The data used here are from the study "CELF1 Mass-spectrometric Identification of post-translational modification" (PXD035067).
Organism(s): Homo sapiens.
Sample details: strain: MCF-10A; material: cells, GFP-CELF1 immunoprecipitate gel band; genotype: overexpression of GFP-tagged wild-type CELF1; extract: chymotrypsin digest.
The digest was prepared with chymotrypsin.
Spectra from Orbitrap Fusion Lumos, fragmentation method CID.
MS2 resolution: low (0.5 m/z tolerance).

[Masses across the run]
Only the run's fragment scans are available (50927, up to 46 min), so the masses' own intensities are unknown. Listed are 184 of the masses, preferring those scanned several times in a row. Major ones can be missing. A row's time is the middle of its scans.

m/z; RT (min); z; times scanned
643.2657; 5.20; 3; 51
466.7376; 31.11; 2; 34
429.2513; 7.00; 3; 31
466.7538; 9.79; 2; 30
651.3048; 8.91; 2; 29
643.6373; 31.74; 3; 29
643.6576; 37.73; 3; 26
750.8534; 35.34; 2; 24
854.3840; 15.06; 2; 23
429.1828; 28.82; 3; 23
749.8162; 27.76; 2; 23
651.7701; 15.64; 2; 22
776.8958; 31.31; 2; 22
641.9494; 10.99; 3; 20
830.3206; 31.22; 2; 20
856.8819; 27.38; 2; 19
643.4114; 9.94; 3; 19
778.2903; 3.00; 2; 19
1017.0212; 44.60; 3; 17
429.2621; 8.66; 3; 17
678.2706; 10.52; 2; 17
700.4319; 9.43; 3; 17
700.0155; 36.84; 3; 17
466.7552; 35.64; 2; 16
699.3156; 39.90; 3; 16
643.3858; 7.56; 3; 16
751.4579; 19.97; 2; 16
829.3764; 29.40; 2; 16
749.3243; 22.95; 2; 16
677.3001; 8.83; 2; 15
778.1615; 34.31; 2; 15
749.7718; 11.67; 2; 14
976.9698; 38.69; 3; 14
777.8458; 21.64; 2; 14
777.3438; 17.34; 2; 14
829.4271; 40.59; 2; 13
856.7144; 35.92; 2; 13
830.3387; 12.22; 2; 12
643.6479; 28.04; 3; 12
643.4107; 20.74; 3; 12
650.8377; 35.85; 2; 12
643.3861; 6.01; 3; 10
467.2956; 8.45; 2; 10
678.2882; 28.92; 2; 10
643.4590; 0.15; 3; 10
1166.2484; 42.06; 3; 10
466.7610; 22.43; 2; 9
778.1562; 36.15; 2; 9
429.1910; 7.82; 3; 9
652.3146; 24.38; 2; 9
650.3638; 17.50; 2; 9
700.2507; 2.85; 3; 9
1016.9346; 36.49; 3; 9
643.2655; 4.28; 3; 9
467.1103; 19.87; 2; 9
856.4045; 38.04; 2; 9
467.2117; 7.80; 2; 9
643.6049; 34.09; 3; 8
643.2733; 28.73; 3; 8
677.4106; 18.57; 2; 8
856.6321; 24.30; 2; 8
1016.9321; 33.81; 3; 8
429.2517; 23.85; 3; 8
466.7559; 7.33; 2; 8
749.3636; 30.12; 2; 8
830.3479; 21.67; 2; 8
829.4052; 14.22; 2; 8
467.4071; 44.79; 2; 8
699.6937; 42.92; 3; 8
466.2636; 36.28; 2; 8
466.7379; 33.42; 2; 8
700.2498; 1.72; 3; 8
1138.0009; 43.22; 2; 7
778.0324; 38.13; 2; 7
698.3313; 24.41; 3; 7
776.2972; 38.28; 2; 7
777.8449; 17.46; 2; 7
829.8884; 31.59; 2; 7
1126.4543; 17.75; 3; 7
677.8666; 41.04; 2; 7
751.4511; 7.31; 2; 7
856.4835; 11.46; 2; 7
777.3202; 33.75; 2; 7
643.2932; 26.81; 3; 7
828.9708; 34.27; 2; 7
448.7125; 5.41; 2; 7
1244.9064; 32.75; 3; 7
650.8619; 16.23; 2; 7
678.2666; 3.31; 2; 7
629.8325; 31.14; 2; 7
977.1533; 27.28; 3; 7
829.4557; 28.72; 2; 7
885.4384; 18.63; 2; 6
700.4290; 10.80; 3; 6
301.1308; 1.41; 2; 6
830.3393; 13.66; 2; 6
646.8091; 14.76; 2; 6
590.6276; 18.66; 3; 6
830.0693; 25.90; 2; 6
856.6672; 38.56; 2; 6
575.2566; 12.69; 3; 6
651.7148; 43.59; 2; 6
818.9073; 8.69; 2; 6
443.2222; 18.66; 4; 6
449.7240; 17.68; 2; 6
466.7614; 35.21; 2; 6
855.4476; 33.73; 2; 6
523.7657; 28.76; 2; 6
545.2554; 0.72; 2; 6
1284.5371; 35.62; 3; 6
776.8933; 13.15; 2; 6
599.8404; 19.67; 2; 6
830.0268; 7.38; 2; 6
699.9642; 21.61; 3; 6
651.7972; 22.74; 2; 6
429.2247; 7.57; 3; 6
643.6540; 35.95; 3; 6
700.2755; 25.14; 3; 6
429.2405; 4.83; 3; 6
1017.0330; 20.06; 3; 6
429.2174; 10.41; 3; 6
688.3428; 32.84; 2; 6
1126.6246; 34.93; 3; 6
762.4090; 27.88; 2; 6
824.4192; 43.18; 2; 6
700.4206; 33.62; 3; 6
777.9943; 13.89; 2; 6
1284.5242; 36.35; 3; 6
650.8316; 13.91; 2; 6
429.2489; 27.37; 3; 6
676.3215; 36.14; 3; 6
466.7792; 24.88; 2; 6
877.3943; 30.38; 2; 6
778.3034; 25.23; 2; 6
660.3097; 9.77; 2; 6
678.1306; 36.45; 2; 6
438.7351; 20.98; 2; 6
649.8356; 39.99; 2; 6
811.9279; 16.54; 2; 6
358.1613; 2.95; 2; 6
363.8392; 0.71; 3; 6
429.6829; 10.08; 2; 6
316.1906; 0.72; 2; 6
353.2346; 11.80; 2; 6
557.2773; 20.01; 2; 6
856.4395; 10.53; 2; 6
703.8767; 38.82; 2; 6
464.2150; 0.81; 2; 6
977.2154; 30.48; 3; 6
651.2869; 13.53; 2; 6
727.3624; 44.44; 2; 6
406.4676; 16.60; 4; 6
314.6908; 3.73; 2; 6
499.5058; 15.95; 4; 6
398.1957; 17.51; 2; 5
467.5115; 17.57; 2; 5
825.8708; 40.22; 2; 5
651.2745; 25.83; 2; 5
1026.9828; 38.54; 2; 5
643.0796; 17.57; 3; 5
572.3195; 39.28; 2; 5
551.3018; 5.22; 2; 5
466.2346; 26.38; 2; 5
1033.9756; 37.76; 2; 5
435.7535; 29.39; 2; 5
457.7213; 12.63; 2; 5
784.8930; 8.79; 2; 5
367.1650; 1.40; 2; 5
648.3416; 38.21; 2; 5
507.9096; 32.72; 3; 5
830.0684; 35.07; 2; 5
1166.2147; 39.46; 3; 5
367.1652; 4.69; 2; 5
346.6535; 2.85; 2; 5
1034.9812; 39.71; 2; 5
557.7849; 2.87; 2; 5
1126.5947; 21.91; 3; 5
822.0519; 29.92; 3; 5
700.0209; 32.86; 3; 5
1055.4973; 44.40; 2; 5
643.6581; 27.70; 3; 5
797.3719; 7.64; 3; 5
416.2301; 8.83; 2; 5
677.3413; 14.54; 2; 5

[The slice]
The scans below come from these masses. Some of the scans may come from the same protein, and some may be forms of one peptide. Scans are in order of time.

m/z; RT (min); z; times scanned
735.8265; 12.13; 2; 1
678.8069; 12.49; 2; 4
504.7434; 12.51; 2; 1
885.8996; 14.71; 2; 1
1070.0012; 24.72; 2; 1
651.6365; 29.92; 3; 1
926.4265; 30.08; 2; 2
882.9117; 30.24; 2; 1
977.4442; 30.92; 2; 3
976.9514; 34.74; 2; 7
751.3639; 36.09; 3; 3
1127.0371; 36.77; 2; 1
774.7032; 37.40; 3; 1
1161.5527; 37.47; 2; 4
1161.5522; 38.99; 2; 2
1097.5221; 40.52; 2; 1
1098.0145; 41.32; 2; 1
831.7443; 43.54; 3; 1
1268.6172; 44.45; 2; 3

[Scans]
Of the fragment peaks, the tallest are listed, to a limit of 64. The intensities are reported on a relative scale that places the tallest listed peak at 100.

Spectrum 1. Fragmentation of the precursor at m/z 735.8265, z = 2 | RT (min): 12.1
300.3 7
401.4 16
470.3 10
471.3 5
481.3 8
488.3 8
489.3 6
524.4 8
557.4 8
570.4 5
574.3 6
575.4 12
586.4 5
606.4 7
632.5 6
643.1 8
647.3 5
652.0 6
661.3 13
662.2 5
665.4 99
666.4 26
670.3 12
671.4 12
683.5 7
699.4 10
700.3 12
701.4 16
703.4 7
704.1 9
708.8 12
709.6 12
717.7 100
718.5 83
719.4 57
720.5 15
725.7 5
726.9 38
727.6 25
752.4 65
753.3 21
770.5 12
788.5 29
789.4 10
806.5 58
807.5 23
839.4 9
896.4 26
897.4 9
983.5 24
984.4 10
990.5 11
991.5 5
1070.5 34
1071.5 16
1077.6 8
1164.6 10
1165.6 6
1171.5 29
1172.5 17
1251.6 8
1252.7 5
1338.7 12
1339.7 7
Annotated peaks:
300.3	b3
401.4	b4
470.3	b5-H2O
481.3	y5
488.3	b5
557.4	b6-H2O
575.4	b6
632.5	b7
647.3	y7-H2O
665.4	y7
666.4	y7 M+1
701.4	b8-H2O
726.9	prec-H2O++
752.4	y8
753.3	y8 M+1
788.5	b9-H2O
789.4	b9-H2O M+1
806.5	b9
807.5	b9 M+1
839.4	y9
896.4	y10
897.4	y10 M+1
983.5	y11
984.4	y11 M+1
990.5	b11
991.5	b11 M+1
1070.5	y12
1071.5	y12 M+1
1077.6	b12
1164.6	b13
1165.6	b13 M+1
1171.5	y13
1172.5	y13 M+1
1251.6	b14
1252.7	b14 M+1
1338.7	b15
1339.7	b15 M+1
Match: SVLTSSGSSPSSSSSN
Chance of being right: 99%
Source protein: CUGBP Elav-like family member 1 (CELF1, Q92879)

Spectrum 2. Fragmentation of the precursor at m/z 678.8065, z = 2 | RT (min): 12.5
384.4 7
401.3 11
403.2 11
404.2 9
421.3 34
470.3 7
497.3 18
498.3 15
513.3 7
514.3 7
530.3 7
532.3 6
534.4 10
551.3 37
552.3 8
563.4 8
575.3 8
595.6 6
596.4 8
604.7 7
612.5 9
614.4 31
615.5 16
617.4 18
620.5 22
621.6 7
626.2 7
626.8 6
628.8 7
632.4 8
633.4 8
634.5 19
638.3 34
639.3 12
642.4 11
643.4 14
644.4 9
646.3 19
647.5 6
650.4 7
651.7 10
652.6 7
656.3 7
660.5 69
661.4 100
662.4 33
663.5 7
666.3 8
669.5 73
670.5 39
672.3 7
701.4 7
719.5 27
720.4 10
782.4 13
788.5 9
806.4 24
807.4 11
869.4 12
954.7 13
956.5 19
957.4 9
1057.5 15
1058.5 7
Compared with scan 1, the neutral mass is about 114.04 Da lighter. Shared peaks include that scan's b4, b6, b7 and b9. Shifted by that mass: that scan's y7 to 551.3 (y6 here), y8 to 638.3 (y7 here), y10 to 782.4 (y9 here), y11 to 869.4 (y10 here), y12 to 956.5 (y11 here).
Annotated peaks:
401.3	b4
470.3	b5-H2O
551.3	y6
552.3	y6 M+1
575.3	b6
614.4	b7-H2O
615.5	b7-H2O M+1
632.4	b7
638.3	y7
639.3	y7 M+1
669.5	prec-H2O++
701.4	b8-H2O
719.5	b8
720.4	b8 M+1
782.4	y9
788.5	b9-H2O
806.4	b9
807.4	b9 M+1
869.4	y10
956.5	y11
957.4	y11 M+1
1057.5	y12
1058.5	y12 M+1
Match: SVLTSSGSSPSSSSS
Chance of being right: 99%
Source protein: CUGBP Elav-like family member 1 (CELF1, Q92879)

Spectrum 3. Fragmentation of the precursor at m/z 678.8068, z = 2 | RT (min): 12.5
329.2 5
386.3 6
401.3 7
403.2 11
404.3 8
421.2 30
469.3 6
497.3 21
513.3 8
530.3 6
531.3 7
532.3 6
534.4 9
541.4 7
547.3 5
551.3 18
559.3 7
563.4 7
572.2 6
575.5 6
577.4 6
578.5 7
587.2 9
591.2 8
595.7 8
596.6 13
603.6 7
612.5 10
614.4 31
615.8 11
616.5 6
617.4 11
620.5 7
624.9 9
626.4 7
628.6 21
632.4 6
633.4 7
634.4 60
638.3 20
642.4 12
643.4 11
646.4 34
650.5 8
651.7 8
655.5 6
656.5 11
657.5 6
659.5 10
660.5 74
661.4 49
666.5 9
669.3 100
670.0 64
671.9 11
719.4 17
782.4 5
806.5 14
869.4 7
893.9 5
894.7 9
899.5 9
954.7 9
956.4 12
The same precursor as scan 2 and at about the same time. Recurring here: that scan's b7, b8, b9, y6, y7, y9, y10 and y11.
Annotated peaks:
401.3	b4
547.3	a6
551.3	y6
575.5	b6
614.4	b7-H2O
632.4	b7
638.3	y7
669.3	prec-H2O++
719.4	b8
782.4	y9
806.5	b9
869.4	y10
956.4	y11
Match: SVLTSSGSSPSSSSS
Chance of being right: 90%
Source protein: CUGBP Elav-like family member 1 (CELF1, Q92879)

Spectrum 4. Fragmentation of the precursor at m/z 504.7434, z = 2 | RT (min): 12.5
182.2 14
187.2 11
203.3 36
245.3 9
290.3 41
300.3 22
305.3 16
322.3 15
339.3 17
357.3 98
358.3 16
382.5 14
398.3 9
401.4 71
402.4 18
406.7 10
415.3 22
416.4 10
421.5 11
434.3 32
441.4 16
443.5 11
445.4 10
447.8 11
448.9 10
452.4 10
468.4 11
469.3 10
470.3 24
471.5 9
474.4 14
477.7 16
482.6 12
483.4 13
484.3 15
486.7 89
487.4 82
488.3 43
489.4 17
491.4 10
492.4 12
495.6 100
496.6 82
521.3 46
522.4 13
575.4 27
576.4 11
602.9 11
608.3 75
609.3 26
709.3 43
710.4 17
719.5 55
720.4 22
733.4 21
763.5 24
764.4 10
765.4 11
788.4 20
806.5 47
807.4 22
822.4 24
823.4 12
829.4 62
Relative to scan 2, this peptide measures about 348.13 Da lighter. The peaks in common include scan 2's b4, b6, b8 and b9. Shifted by that mass: scan 2's y6 to 203.3 (y2 here), y7 to 290.3 (y3 here), y9 to 434.3 (y5 here), y10 to 521.3 (y6 here), y11 to 608.3 (y7 here).
Annotated peaks:
187.2	b2
203.3	y2
290.3	y3
300.3	b3
401.4	b4
402.4	b4 M+1
434.3	y5
470.3	b5-H2O
471.5	b5-H2O M+1
495.6	prec-H2O++
521.3	y6
522.4	y6 M+1
575.4	b6
576.4	b6 M+1
608.3	y7
609.3	y7 M+1
709.3	y8
710.4	y8 M+1
719.5	b8
720.4	b8 M+1
788.4	b9-H2O
806.5	b9
807.4	b9 M+1
822.4	y9
823.4	y9 M+1
Match: SVLTSSGSSPS
Chance of being right: 99%
Source protein: CUGBP Elav-like family member 1 (CELF1, Q92879)

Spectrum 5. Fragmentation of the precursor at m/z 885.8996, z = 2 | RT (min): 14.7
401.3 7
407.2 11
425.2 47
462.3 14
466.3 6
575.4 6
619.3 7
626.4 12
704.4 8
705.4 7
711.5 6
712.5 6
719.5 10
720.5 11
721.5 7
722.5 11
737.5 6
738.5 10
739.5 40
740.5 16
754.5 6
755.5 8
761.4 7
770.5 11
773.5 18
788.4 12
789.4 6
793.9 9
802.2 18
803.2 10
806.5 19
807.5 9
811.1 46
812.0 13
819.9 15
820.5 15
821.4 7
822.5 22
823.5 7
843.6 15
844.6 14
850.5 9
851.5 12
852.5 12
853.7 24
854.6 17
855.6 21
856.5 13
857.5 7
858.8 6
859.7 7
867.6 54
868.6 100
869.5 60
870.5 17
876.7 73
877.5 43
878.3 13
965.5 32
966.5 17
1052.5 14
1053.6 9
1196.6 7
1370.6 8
Against scan 1, the neutral mass is about 300.15 Da heavier. The peaks in common include that scan's b4, b6 and b9. Shifted by that mass: scan 1's y7 to 965.5 (y10 here), y8 to 1052.5 (y11 here), y10 to 1196.6 (y13 here), y12 to 1370.6 (y15 here).
Annotated peaks:
401.3	b4
575.4	b6
719.5	b8
788.4	b9-H2O
789.4	b9-H2O M+1
806.5	b9
807.5	b9 M+1
851.5	y9-NH3
868.6	y9
869.5	y9 M+1
876.7	prec-H2O++
965.5	y10
966.5	y10 M+1
1052.5	y11
1053.6	y11 M+1
1196.6	y13
1370.6	y15
Match: SVLTSSGSSPSSSSSNSVN
Chance of being right: 90%
Source protein: CUGBP Elav-like family member 1 (CELF1, Q92879)

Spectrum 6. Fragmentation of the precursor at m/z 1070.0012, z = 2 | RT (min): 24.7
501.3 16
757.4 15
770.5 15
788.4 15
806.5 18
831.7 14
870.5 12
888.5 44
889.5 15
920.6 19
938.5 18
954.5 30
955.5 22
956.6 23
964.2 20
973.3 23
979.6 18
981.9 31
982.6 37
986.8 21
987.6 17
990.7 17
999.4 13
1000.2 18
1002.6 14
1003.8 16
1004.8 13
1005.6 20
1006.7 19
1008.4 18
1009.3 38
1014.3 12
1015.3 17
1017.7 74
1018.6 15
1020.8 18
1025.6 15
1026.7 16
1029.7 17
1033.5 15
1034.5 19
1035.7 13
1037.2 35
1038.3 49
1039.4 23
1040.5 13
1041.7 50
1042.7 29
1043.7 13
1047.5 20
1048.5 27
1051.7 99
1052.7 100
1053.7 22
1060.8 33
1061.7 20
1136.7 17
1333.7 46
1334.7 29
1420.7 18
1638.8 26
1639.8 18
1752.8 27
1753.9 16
Against scan 5, the neutral mass is about 368.20 Da heavier. Recurring here: that scan's b9. Shifted by that mass: that scan's y10 to 1333.7 (y14 here), y11 to 1420.7 (y15 here).
Annotated peaks:
501.3	y5
788.4	b9-H2O
806.5	b9
870.5	y9-H2O
888.5	y9
889.5	y9 M+1
990.7	b11
1060.8	prec-H2O++
1333.7	y14
1334.7	y14 M+1
1420.7	y15
1638.8	b18
1639.8	b18 M+1
1752.8	b19
1753.9	b19 M+1
Match: SVLTSSGSSPSSSSSNSVNPIAS
Chance of being right: 90%
Source protein: CUGBP Elav-like family member 1 (CELF1, Q92879)

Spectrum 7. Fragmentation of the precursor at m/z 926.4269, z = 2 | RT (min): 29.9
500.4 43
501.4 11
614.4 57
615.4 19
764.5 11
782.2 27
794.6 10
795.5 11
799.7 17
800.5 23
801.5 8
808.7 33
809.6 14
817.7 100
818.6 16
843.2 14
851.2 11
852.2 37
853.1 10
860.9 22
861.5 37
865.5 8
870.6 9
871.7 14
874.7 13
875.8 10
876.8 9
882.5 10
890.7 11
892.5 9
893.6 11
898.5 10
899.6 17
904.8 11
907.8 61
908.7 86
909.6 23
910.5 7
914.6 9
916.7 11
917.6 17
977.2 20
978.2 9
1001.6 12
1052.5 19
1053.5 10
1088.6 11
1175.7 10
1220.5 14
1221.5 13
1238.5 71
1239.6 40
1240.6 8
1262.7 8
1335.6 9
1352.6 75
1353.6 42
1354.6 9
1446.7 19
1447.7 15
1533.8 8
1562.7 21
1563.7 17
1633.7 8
Annotated peaks:
500.4	y5
501.4	y5 M+1
614.4	y6
615.4	y6 M+1
800.5	y8
801.5	y8 M+1
914.6	y9
917.6	prec-H2O++
1001.6	y10
1052.5	b12
1053.5	b12 M+1
1088.6	y11
1175.7	y12
1220.5	b14-H2O
1238.5	b14
1239.6	b14 M+1
1262.7	y13
1335.6	b15-NH3
1352.6	b15
1353.6	b15 M+1
1446.7	y15
1447.7	y15 M+1
1533.8	y16
1562.7	b17
1563.7	b17 M+1
1633.7	b18
Match: SSGSSPSSSSSNSVNPIASL
Chance of being right: 99%
Source protein: CUGBP Elav-like family member 1 (CELF1, Q92879)

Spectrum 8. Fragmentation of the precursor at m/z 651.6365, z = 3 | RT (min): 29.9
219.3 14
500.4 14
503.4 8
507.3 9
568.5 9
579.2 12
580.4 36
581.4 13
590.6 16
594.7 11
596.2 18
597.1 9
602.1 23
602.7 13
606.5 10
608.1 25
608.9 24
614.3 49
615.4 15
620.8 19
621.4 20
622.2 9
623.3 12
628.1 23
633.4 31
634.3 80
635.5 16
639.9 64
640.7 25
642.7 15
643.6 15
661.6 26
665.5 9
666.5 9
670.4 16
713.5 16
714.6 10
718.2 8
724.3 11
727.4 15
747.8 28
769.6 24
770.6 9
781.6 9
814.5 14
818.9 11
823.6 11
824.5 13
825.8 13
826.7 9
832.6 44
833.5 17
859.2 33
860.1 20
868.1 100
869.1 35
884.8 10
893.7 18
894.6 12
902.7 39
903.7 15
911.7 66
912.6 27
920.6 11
Annotated peaks:
219.3	y2
500.4	y5
507.3	b6
614.3	y6
615.4	y6 M+1
620.8	b14++
670.4	b15++
713.5	y7
714.6	y7 M+1
727.4	b16++
832.6	b18++
859.2	b19-H2O++
868.1	b19++
902.7	b20-H2O++
911.7	b20++
Match: TSSGSSPSSSSSNSVNPIASL
Chance of being right: 90%
Source protein: CUGBP Elav-like family member 1 (CELF1, Q92879)

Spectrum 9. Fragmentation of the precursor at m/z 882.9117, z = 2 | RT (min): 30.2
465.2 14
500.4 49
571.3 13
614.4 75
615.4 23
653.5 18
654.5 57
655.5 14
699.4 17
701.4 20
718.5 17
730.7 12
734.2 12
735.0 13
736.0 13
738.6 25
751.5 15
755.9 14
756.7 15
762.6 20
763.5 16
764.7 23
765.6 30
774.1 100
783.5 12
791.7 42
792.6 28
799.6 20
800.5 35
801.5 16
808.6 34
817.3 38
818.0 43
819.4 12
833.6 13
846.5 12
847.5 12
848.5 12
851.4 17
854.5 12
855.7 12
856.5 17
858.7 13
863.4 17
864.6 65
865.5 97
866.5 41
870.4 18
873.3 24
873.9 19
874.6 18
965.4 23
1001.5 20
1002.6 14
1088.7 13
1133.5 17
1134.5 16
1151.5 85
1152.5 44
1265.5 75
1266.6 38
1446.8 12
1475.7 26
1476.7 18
Relative to scan 7, the neutral mass is about 87.03 Da lighter. Shared peaks include that scan's y5, y6, y8, y10, y11 and y15. Shifted by that mass: that scan's b12 to 965.4 (b11 here), b14 to 1151.5 (b13 here), b15 to 1265.5 (b14 here), b17 to 1475.7 (b16 here).
Annotated peaks:
500.4	y5
614.4	y6
615.4	y6 M+1
800.5	y8
801.5	y8 M+1
851.4	b10
873.9	prec-H2O++
965.4	b11
1001.5	y10
1002.6	y10 M+1
1088.7	y11
1133.5	b13-H2O
1151.5	b13
1152.5	b13 M+1
1265.5	b14
1266.6	b14 M+1
1446.8	y15
1475.7	b16
1476.7	b16 M+1
Match: SGSSPSSSSSNSVNPIASL
Chance of being right: 90%
Source protein: CUGBP Elav-like family member 1 (CELF1, Q92879)

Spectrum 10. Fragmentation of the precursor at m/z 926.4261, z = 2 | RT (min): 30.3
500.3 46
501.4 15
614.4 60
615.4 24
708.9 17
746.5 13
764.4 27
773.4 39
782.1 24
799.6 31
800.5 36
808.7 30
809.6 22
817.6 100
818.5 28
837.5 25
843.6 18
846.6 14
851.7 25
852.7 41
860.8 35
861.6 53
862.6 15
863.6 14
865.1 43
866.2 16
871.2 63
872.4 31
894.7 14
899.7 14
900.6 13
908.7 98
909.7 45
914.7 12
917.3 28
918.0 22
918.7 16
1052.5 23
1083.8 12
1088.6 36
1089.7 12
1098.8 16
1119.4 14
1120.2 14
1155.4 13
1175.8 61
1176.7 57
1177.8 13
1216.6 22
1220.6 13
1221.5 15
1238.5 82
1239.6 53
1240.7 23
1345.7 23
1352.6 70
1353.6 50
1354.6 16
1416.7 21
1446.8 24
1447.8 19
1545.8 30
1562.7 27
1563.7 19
The same precursor as scan 7 and at about the same time. Shared peaks include that scan's b15, b17, y5, y6, y8, y11, y12 and y15.
Annotated peaks:
500.3	y5
501.4	y5 M+1
614.4	y6
615.4	y6 M+1
764.4	b9
800.5	y8
1052.5	b12
1088.6	y11
1089.7	y11 M+1
1175.8	y12
1176.7	y12 M+1
1220.6	b14-H2O
1221.5	b14-NH3
1238.5	b14
1239.6	b14 M+1
1352.6	b15
1353.6	b15 M+1
1446.8	y15
1447.8	y15 M+1
1545.8	b17-NH3
1562.7	b17
1563.7	b17 M+1
Match: SSGSSPSSSSSNSVNPIASL
Chance of being right: 90%
Source protein: CUGBP Elav-like family member 1 (CELF1, Q92879)

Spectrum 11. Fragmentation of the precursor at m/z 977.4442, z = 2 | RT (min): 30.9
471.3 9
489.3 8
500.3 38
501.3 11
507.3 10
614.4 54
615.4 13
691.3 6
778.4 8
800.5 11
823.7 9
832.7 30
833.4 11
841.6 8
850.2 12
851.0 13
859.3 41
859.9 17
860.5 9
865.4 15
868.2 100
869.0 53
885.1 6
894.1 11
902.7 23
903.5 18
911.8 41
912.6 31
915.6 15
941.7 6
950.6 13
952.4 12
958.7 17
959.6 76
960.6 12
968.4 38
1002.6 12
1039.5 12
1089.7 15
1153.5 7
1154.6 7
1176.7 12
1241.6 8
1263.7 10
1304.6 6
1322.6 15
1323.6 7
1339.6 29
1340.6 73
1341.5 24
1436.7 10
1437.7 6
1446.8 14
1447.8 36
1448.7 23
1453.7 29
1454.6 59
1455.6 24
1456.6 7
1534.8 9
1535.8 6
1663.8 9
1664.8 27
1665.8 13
Compared with scan 8, this peptide measures about 0.99 Da heavier. Recurring here: scan 8's b6, y5 and y6.
Annotated peaks:
489.3	b6-H2O
500.3	y5
501.3	y5 M+1
507.3	b6
614.4	y6
615.4	y6 M+1
691.3	b8
778.4	b9
800.5	y8
865.4	b10
915.6	y9
952.4	b11
968.4	prec-H2O++
1002.6	y10
1039.5	b12
1089.7	y11
1154.6	b13
1176.7	y12
1241.6	b14
1263.7	y13
1322.6	b15-H2O
1340.6	b15
1341.5	b15 M+1
1436.7	b16-H2O
1447.8	y15
1448.7	y15 M+1
1454.6	b16
1455.6	b16 M+1
1534.8	y16
1535.8	y16 M+1
1664.8	b18
1665.8	b18 M+1
Match: TSSGSSPSSSSSN(+0.98)SVNPIASL
Chance of being right: 98%
Source protein: CUGBP Elav-like family member 1 (CELF1, Q92879)

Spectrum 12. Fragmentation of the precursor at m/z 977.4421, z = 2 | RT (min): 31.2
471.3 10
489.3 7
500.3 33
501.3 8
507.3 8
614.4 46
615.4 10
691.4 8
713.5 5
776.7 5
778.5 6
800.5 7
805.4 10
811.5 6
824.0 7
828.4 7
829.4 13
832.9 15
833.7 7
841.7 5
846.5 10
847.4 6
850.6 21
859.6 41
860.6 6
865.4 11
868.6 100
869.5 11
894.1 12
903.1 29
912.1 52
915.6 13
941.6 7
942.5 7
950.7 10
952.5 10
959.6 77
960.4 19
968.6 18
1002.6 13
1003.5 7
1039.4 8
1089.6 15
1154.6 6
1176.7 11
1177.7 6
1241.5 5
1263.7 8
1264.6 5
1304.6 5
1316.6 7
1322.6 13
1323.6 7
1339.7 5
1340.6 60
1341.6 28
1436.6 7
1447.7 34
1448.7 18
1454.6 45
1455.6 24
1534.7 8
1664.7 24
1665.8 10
The same precursor as scan 11 and at about the same time. Shared peaks include scan 11's y8, y9, y10, y11, y12, y13, y15 and y16.
Annotated peaks:
489.3	b6-H2O
500.3	y5
501.3	y5 M+1
507.3	b6
614.4	y6
615.4	y6 M+1
691.4	b8
713.5	y7
778.5	b9
800.5	y8
865.4	b10
915.6	y9
952.5	b11
968.6	prec-H2O++
1002.6	y10
1003.5	y10 M+1
1039.4	b12
1089.6	y11
1154.6	b13
1176.7	y12
1177.7	y12 M+1
1241.5	b14
1263.7	y13
1264.6	y13 M+1
1322.6	b15-H2O
1340.6	b15
1341.6	b15 M+1
1436.6	b16-H2O
1447.7	y15
1448.7	y15 M+1
1454.6	b16
1455.6	b16 M+1
1534.7	y16
1664.7	b18
1665.8	b18 M+1
Match: TSSGSSPSSSSSN(+0.98)SVNPIASL
Chance of being right: 99%
Source protein: CUGBP Elav-like family member 1 (CELF1, Q92879)

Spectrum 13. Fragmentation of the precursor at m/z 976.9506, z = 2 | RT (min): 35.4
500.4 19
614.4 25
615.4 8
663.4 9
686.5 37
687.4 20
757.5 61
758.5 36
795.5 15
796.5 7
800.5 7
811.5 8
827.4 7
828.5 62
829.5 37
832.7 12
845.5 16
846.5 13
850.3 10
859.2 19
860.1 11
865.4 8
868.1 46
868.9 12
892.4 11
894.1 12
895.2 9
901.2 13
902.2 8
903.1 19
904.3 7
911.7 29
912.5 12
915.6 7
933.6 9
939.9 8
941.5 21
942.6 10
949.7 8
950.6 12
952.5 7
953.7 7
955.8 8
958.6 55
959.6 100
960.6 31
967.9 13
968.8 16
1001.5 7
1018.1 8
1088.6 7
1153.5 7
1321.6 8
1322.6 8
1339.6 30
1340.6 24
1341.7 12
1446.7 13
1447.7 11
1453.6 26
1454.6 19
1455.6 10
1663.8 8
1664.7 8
Compared with scan 12, the neutral mass is about 0.98 Da lighter. The peaks in common include scan 12's b10, b11, y5, y6 and y8.
Annotated peaks:
500.4	y5
614.4	y6
615.4	y6 M+1
663.4	a8
800.5	y8
865.4	b10
952.5	b11
967.9	prec-H2O++
1001.5	y10
1088.6	y11
1153.5	b13
1321.6	b15-H2O
1339.6	b15
1340.6	b15 M+1
1446.7	y15
1447.7	y15 M+1
1453.6	b16
1454.6	b16 M+1
1663.8	b18
1664.7	b18 M+1
Match: TSSGSSPSSSSSNSVNPIASL
Chance of being right: 90%
Source protein: CUGBP Elav-like family member 1 (CELF1, Q92879)

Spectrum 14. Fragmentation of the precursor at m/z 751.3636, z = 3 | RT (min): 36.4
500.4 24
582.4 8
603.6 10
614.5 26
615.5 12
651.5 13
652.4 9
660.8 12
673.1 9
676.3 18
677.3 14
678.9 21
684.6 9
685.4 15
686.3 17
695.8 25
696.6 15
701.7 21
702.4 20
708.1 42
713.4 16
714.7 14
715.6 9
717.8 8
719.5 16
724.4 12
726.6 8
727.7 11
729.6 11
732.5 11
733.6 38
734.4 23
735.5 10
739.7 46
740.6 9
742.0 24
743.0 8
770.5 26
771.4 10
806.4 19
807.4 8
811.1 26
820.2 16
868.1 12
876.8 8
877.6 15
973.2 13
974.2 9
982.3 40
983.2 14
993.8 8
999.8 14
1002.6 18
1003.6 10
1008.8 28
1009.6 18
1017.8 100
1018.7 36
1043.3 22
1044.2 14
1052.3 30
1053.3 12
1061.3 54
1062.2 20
Compared with scan 8, the neutral mass is about 299.18 Da heavier. The peaks in common include scan 8's y5, y6 and y7. Shifted by that mass, divided by the ion's charge: that scan's b6 to 806.4 (b9 here), b14++ to 770.5 (b17++ here), b15++ to 820.2 (b18++ here), b18++ to 982.3 (b21++ here), b19++ to 1017.8 (b22++ here).
Annotated peaks:
500.4	y5
614.5	y6
615.5	y6 M+1
713.4	y7
717.8	b16-H2O++
719.5	b8
770.5	b17++
806.4	b9
807.4	b9 M+1
820.2	b18++
982.3	b21++
1017.8	b22++
1061.3	b23++
Match: SVLTSSGSSPSSSSSNSVNPIASL
Chance of being right: 60%
Source protein: CUGBP Elav-like family member 1 (CELF1, Q92879), if the peptide is right

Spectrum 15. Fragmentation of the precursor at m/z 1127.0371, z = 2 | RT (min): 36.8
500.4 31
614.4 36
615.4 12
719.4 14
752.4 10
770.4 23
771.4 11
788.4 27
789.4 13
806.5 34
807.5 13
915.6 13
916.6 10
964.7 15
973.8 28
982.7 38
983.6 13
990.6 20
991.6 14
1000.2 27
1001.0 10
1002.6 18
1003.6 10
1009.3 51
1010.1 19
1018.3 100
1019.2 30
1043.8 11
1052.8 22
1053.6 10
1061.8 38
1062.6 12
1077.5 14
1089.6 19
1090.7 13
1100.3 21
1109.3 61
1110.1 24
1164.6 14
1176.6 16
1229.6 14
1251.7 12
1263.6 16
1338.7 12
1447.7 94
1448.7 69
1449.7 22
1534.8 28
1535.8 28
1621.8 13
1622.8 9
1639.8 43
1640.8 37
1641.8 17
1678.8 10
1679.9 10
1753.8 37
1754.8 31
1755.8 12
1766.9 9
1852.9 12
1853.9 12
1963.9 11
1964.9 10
Compared with scan 11, the neutral mass is about 299.19 Da heavier. Recurring here: that scan's y6, y9, y10, y11, y12, y13, y15 and y16. Moved by the same mass: scan 11's b6 to 806.5 (b9 here), b8 to 990.6 (b11 here), b9 to 1077.5 (b12 here), b10 to 1164.6 (b13 here), b11 to 1251.7 (b14 here).
Annotated peaks:
500.4	y5
614.4	y6
615.4	y6 M+1
719.4	b8
788.4	b9-H2O
789.4	b9-H2O M+1
806.5	b9
807.5	b9 M+1
915.6	y9
916.6	y9 M+1
990.6	b11
991.6	b11 M+1
1002.6	y10
1003.6	y10 M+1
1077.5	b12
1089.6	y11
1090.7	y11 M+1
1164.6	b13
1176.6	y12
1251.7	b14
1263.6	y13
1338.7	b15
1447.7	y15
1448.7	y15 M+1
1534.8	y16
1535.8	y16 M+1
1621.8	y17 or b18-H2O
1639.8	b18
1640.8	b18 M+1
1678.8	y18
1679.9	y18 M+1
1753.8	b19
1754.8	b19 M+1
1852.9	y20
1853.9	y20 M+1
1963.9	b21
1964.9	b21 M+1
Match: SVLTSSGSSPSSSSSN(+0.98)SVNPIASL
Chance of being right: 90%
Source protein: CUGBP Elav-like family member 1 (CELF1, Q92879)

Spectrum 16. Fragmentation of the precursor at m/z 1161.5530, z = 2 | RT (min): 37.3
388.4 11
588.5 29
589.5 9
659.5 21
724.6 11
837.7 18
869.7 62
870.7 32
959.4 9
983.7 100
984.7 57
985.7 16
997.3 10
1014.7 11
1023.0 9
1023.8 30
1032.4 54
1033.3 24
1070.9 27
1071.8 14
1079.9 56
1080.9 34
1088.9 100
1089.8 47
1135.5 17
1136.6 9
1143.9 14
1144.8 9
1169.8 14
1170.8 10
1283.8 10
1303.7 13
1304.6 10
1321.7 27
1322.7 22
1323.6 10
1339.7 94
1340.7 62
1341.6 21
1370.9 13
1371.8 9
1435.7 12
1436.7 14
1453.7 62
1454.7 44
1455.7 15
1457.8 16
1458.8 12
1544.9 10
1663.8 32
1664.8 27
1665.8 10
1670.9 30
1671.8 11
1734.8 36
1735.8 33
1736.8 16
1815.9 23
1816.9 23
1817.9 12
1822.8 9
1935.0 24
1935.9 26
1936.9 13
Compared with scan 8, the neutral mass is about 369.20 Da heavier. Shifted by that mass: scan 8's y2 to 588.5 (y6 here), y5 to 869.7 (y9 here), y6 to 983.7 (y10 here).
Annotated peaks:
388.4	y4
588.5	y6
589.5	y6 M+1
659.5	y7
869.7	y9
870.7	y9 M+1
983.7	y10
984.7	y10 M+1
1135.5	b13-H2O
1169.8	y12
1170.8	y12 M+1
1283.8	y13
1321.7	b15-H2O
1339.7	b15
1340.7	b15 M+1
1370.9	y14
1371.8	y14 M+1
1435.7	b16-H2O
1436.7	b16-NH3
1453.7	b16
1454.7	b16 M+1
1457.8	y15
1458.8	y15 M+1
1544.9	y16
1663.8	b18
1664.8	b18 M+1
1734.8	b19
1735.8	b19 M+1
1815.9	y19
1816.9	y19 M+1
1935.0	b21
1935.9	b21 M+1
Match: TSSGSSPSSSSSNSVNPIASLGALQ
Chance of being right: 90%
Source protein: CUGBP Elav-like family member 1 (CELF1, Q92879)

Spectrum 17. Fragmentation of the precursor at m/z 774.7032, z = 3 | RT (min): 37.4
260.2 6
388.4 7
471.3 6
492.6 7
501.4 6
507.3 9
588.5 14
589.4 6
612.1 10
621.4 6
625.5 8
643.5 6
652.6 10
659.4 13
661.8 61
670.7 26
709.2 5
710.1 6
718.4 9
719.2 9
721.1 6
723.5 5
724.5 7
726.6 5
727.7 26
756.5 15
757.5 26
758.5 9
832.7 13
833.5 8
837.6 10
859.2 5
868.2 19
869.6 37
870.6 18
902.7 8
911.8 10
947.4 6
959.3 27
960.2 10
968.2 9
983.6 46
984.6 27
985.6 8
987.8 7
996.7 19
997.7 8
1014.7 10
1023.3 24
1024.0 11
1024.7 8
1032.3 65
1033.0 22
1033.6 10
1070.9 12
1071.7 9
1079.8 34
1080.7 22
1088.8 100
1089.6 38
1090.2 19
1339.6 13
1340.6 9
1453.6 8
Same neutral mass as scan 16, in a different charge state and at about the same time. The peaks in common include that scan's b15, b16, y4, y6, y7, y9 and y10.
Annotated peaks:
260.2	y2
388.4	y4
501.4	y5
507.3	b6
588.5	y6
589.4	y6 M+1
612.1	b14-H2O++
659.4	y7
661.8	b15-H2O++ or b15-NH3++
670.7	b15++
718.4	b16-H2O++
727.7	b16++
832.7	b18++
868.2	b19++
869.6	y9
870.6	y9 M+1
902.7	b20-H2O++
911.8	b20++
968.2	b21++
983.6	y10
984.6	y10 M+1
996.7	b22++
1032.3	b23++
1079.8	b24-H2O++
1088.8	b24++
1339.6	b15
1340.6	b15 M+1
1453.6	b16
Match: TSSGSSPSSSSSNSVNPIASLGALQ
Chance of being right: 90%
Source protein: CUGBP Elav-like family member 1 (CELF1, Q92879)

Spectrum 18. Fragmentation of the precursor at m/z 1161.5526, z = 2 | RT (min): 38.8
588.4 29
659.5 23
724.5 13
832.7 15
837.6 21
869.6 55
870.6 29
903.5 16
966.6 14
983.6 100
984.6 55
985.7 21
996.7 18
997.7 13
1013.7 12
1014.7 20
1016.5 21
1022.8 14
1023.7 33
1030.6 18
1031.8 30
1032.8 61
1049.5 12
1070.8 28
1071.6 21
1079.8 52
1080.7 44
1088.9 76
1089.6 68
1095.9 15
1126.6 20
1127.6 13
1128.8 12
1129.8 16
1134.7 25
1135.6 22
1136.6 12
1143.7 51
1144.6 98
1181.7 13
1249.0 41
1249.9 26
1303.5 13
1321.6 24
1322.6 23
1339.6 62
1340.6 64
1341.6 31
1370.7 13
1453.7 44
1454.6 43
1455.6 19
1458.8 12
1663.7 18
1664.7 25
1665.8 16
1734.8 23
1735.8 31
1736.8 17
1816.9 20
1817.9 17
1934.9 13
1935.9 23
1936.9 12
The same precursor as scan 16. Recurring here: scan 16's b18, b19, b21, y6, y7, y9, y10 and y14.
Annotated peaks:
588.4	y6
659.5	y7
869.6	y9
870.6	y9 M+1
966.6	y10-NH3
983.6	y10
984.6	y10 M+1
1321.6	b15-H2O
1339.6	b15
1340.6	b15 M+1
1370.7	y14
1453.7	b16
1454.6	b16 M+1
1663.7	b18
1734.8	b19
1934.9	b21
Match: TSSGSSPSSSSSNSVNPIASLGALQ
Chance of being right: 90%
Source protein: CUGBP Elav-like family member 1 (CELF1, Q92879)

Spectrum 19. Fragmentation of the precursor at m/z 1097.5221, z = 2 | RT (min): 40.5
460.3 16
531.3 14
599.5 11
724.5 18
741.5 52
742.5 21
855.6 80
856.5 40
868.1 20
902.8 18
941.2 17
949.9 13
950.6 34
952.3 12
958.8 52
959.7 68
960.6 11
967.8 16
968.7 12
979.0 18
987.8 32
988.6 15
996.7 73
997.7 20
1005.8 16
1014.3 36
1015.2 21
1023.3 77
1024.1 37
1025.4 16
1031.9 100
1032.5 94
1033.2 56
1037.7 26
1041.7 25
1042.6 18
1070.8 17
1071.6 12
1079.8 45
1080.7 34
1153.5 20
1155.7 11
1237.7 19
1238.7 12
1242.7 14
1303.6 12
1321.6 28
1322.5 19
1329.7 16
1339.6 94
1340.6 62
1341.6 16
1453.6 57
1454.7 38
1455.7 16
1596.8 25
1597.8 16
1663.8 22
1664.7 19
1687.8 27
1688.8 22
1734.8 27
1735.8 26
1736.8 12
Relative to scan 17, the neutral mass is about 128.06 Da lighter. The peaks in common include that scan's b15 and b16. Shifted by that mass: scan 17's y6 to 460.3 (y5 here), y7 to 531.3 (y6 here), y9 to 741.5 (y8 here), y10 to 855.6 (y9 here).
Annotated peaks:
460.3	y5
531.3	y6
741.5	y8
742.5	y8 M+1
855.6	y9
856.5	y9 M+1
952.3	b11
1041.7	y11
1042.6	y11 M+1
1153.5	b13
1155.7	y12
1242.7	y13
1321.6	b15-H2O
1329.7	y14
1339.6	b15
1340.6	b15 M+1
1453.6	b16
1454.7	b16 M+1
1663.8	b18
1664.7	b18 M+1
1687.8	y18
1688.8	y18 M+1
1734.8	b19
1735.8	b19 M+1
Match: TSSGSSPSSSSSNSVNPIASLGAL
Chance of being right: 90%
Source protein: CUGBP Elav-like family member 1 (CELF1, Q92879)

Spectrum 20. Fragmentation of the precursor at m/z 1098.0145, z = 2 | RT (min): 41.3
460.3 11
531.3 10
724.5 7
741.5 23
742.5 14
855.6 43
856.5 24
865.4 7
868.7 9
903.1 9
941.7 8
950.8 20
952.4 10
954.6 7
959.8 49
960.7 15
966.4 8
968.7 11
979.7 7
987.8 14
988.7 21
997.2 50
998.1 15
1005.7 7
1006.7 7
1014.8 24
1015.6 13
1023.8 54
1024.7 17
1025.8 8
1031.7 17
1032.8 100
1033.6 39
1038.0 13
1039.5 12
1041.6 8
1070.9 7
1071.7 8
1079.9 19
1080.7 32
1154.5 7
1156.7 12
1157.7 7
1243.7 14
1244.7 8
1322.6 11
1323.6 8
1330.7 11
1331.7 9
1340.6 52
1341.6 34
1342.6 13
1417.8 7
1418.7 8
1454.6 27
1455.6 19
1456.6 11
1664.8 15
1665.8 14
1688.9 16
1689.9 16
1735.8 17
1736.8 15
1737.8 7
Relative to scan 19, the neutral mass is about 0.98 Da heavier. Shared peaks include that scan's b11, y5, y6, y8, y9 and y11.
Annotated peaks:
460.3	y5
531.3	y6
724.5	y8-NH3
741.5	y8
742.5	y8 M+1
855.6	y9
856.5	y9 M+1
865.4	b10
952.4	b11
954.6	y10
1039.5	b12
1041.6	y11
1154.5	b13
1156.7	y12
1157.7	y12 M+1
1243.7	y13
1244.7	y13 M+1
1322.6	b15-H2O
1330.7	y14
1331.7	y14 M+1
1340.6	b15
1341.6	b15 M+1
1417.8	y15
1418.7	y15 M+1
1454.6	b16
1455.6	b16 M+1
1664.8	b18
1665.8	b18 M+1
1688.9	y18
1689.9	y18 M+1
1735.8	b19
1736.8	b19 M+1
Match: TSSGSSPSSSSSN(+0.98)SVNPIASLGAL
Chance of being right: 90%
Source protein: CUGBP Elav-like family member 1 (CELF1, Q92879)

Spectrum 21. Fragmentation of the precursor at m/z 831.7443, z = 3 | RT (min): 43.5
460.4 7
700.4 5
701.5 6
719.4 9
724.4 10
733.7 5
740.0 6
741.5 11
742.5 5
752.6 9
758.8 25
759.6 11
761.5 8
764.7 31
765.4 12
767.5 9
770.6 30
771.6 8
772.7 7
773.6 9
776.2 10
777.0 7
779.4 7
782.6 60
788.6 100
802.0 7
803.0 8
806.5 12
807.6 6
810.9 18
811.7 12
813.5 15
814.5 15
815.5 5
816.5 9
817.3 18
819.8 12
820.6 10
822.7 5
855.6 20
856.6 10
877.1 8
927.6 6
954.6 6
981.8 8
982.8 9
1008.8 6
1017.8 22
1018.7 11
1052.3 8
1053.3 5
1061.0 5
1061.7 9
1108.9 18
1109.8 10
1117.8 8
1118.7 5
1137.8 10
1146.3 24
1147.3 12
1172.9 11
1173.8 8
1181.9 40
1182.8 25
Against scan 19, this peptide measures about 299.18 Da heavier. Recurring here: scan 19's y5, y8 and y9.
Annotated peaks:
460.4	y5
701.5	b8-H2O
719.4	b8
741.5	y8
742.5	y8 M+1
761.5	b17-H2O++
770.6	b17++
788.6	b9-H2O
806.5	b9
807.6	b9 M+1
855.6	y9
856.6	y9 M+1
877.1	b19++
954.6	y10
1017.8	b22++
1061.0	b23++
1117.8	b24++
1146.3	b25++
1172.9	b26-H2O++
1181.9	b26++
Match: SVLTSSGSSPSSSSSNSVNPIASLGAL
Chance of being right: 60%
Source protein: CUGBP Elav-like family member 1 (CELF1, Q92879), if the peptide is right

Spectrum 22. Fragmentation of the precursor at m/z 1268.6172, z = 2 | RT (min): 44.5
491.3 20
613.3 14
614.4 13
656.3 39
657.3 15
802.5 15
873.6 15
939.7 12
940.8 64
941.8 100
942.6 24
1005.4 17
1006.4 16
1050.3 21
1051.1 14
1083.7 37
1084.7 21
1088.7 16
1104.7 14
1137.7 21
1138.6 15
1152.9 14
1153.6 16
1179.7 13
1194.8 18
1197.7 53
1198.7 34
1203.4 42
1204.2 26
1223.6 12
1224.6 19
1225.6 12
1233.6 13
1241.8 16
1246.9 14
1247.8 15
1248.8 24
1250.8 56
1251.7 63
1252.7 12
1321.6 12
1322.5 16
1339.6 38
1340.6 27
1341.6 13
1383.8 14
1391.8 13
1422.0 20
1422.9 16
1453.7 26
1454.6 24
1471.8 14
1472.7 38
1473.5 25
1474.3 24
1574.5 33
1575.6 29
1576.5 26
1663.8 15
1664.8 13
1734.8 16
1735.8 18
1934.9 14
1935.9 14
Relative to scan 16, this peptide measures about 214.13 Da heavier. Recurring here: scan 16's b15, b16, b18, b19 and b21. Shifted by that mass: that scan's y6 to 802.5 (y8 here), y7 to 873.6 (y9 here), y9 to 1083.7 (y11 here), y10 to 1197.7 (y12 here), y12 to 1383.8 (y14 here).
Annotated peaks:
802.5	y8
873.6	y9
1083.7	y11
1084.7	y11 M+1
1153.6	b13
1179.7	y12-H2O
1197.7	y12
1198.7	y12 M+1
1223.6	b14-NH3
1321.6	b15-H2O
1322.5	b15-NH3
1339.6	b15
1340.6	b15 M+1
1383.8	y14
1453.7	b16
1454.6	b16 M+1
1663.8	b18
1664.8	b18 M+1
1734.8	b19
1735.8	b19 M+1
1934.9	b21
1935.9	b21 M+1
Match: TSSGSSPSSSSSNSVNPIASLGALQTL
Chance of being right: 60%
Source protein: CUGBP Elav-like family member 1 (CELF1, Q92879), if the peptide is right

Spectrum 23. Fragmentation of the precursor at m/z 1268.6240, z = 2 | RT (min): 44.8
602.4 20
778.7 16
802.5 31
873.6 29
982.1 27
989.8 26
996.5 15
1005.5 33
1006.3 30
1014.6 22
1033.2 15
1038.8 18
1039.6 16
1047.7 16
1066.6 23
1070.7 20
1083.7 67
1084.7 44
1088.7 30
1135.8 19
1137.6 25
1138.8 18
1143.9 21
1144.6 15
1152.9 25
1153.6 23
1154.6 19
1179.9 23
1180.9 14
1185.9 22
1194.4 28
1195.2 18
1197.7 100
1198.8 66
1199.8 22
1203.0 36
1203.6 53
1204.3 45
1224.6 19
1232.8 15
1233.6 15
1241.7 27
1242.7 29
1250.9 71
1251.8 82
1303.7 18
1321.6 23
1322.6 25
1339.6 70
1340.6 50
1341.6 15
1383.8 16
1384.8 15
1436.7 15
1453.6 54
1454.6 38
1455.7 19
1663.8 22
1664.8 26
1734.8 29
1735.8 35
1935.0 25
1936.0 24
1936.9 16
Against scan 16, this peptide measures about 214.14 Da heavier. The peaks in common include that scan's b15, b16, b18, b19 and b21. Shifted by that mass: that scan's y4 to 602.4 (y6 here), y6 to 802.5 (y8 here), y7 to 873.6 (y9 here), y9 to 1083.7 (y11 here), y10 to 1197.7 (y12 here).
Annotated peaks:
602.4	y6
802.5	y8
873.6	y9
1066.6	y11-NH3
1083.7	y11
1084.7	y11 M+1
1153.6	b13
1154.6	b13 M+1
1197.7	y12
1198.8	y12 M+1
1321.6	b15-H2O
1322.6	b15-NH3
1339.6	b15
1340.6	b15 M+1
1383.8	y14
1384.8	y14 M+1
1436.7	b16-NH3
1453.6	b16
1454.6	b16 M+1
1663.8	b18
1664.8	b18 M+1
1734.8	b19
1735.8	b19 M+1
1935.0	b21
1936.0	b21 M+1
Match: TSSGSSPSSSSSNSVNPIASLGALQTL
Chance of being right: 90%
Source protein: CUGBP Elav-like family member 1 (CELF1, Q92879)

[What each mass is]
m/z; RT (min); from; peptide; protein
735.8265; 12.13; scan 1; SVLTSSGSSPSSSSSN; CELF1
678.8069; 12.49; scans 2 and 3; SVLTSSGSSPSSSSS; CELF1
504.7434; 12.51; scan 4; SVLTSSGSSPS; CELF1
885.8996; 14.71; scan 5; SVLTSSGSSPSSSSSNSVN; CELF1
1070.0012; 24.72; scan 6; SVLTSSGSSPSSSSSNSVNPIAS; CELF1
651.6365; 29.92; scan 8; TSSGSSPSSSSSNSVNPIASL; CELF1
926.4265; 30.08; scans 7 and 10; SSGSSPSSSSSNSVNPIASL; CELF1
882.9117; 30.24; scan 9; SGSSPSSSSSNSVNPIASL; CELF1
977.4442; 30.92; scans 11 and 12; TSSGSSPSSSSSN(+0.98)SVNPIASL; CELF1
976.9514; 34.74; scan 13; TSSGSSPSSSSSNSVNPIASL; CELF1
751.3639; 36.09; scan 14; SVLTSSGSSPSSSSSNSVNPIASL (uncertain); CELF1, if the peptide is right
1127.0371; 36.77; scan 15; SVLTSSGSSPSSSSSN(+0.98)SVNPIASL; CELF1
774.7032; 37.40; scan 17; TSSGSSPSSSSSNSVNPIASLGALQ; CELF1
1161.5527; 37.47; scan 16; TSSGSSPSSSSSNSVNPIASLGALQ; CELF1
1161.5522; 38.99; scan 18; TSSGSSPSSSSSNSVNPIASLGALQ; CELF1
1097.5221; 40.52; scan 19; TSSGSSPSSSSSNSVNPIASLGAL; CELF1
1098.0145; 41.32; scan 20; TSSGSSPSSSSSN(+0.98)SVNPIASLGAL; CELF1
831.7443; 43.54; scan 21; SVLTSSGSSPSSSSSNSVNPIASLGAL (uncertain); CELF1, if the peptide is right
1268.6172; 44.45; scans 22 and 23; TSSGSSPSSSSSNSVNPIASLGALQTL; CELF1

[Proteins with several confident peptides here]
- Scans 1, 2, 3, 4, 5, 6, 7, 8, 9, 10, 11, 12, 13, 15, 16, 17, 18, 19, 20 and 23: 12 peptides of CUGBP Elav-like family member 1 (CELF1, Q92879). These scans cover residues 292-321 of its 486 residues. Scans 14, 21 and 22 may belong here too.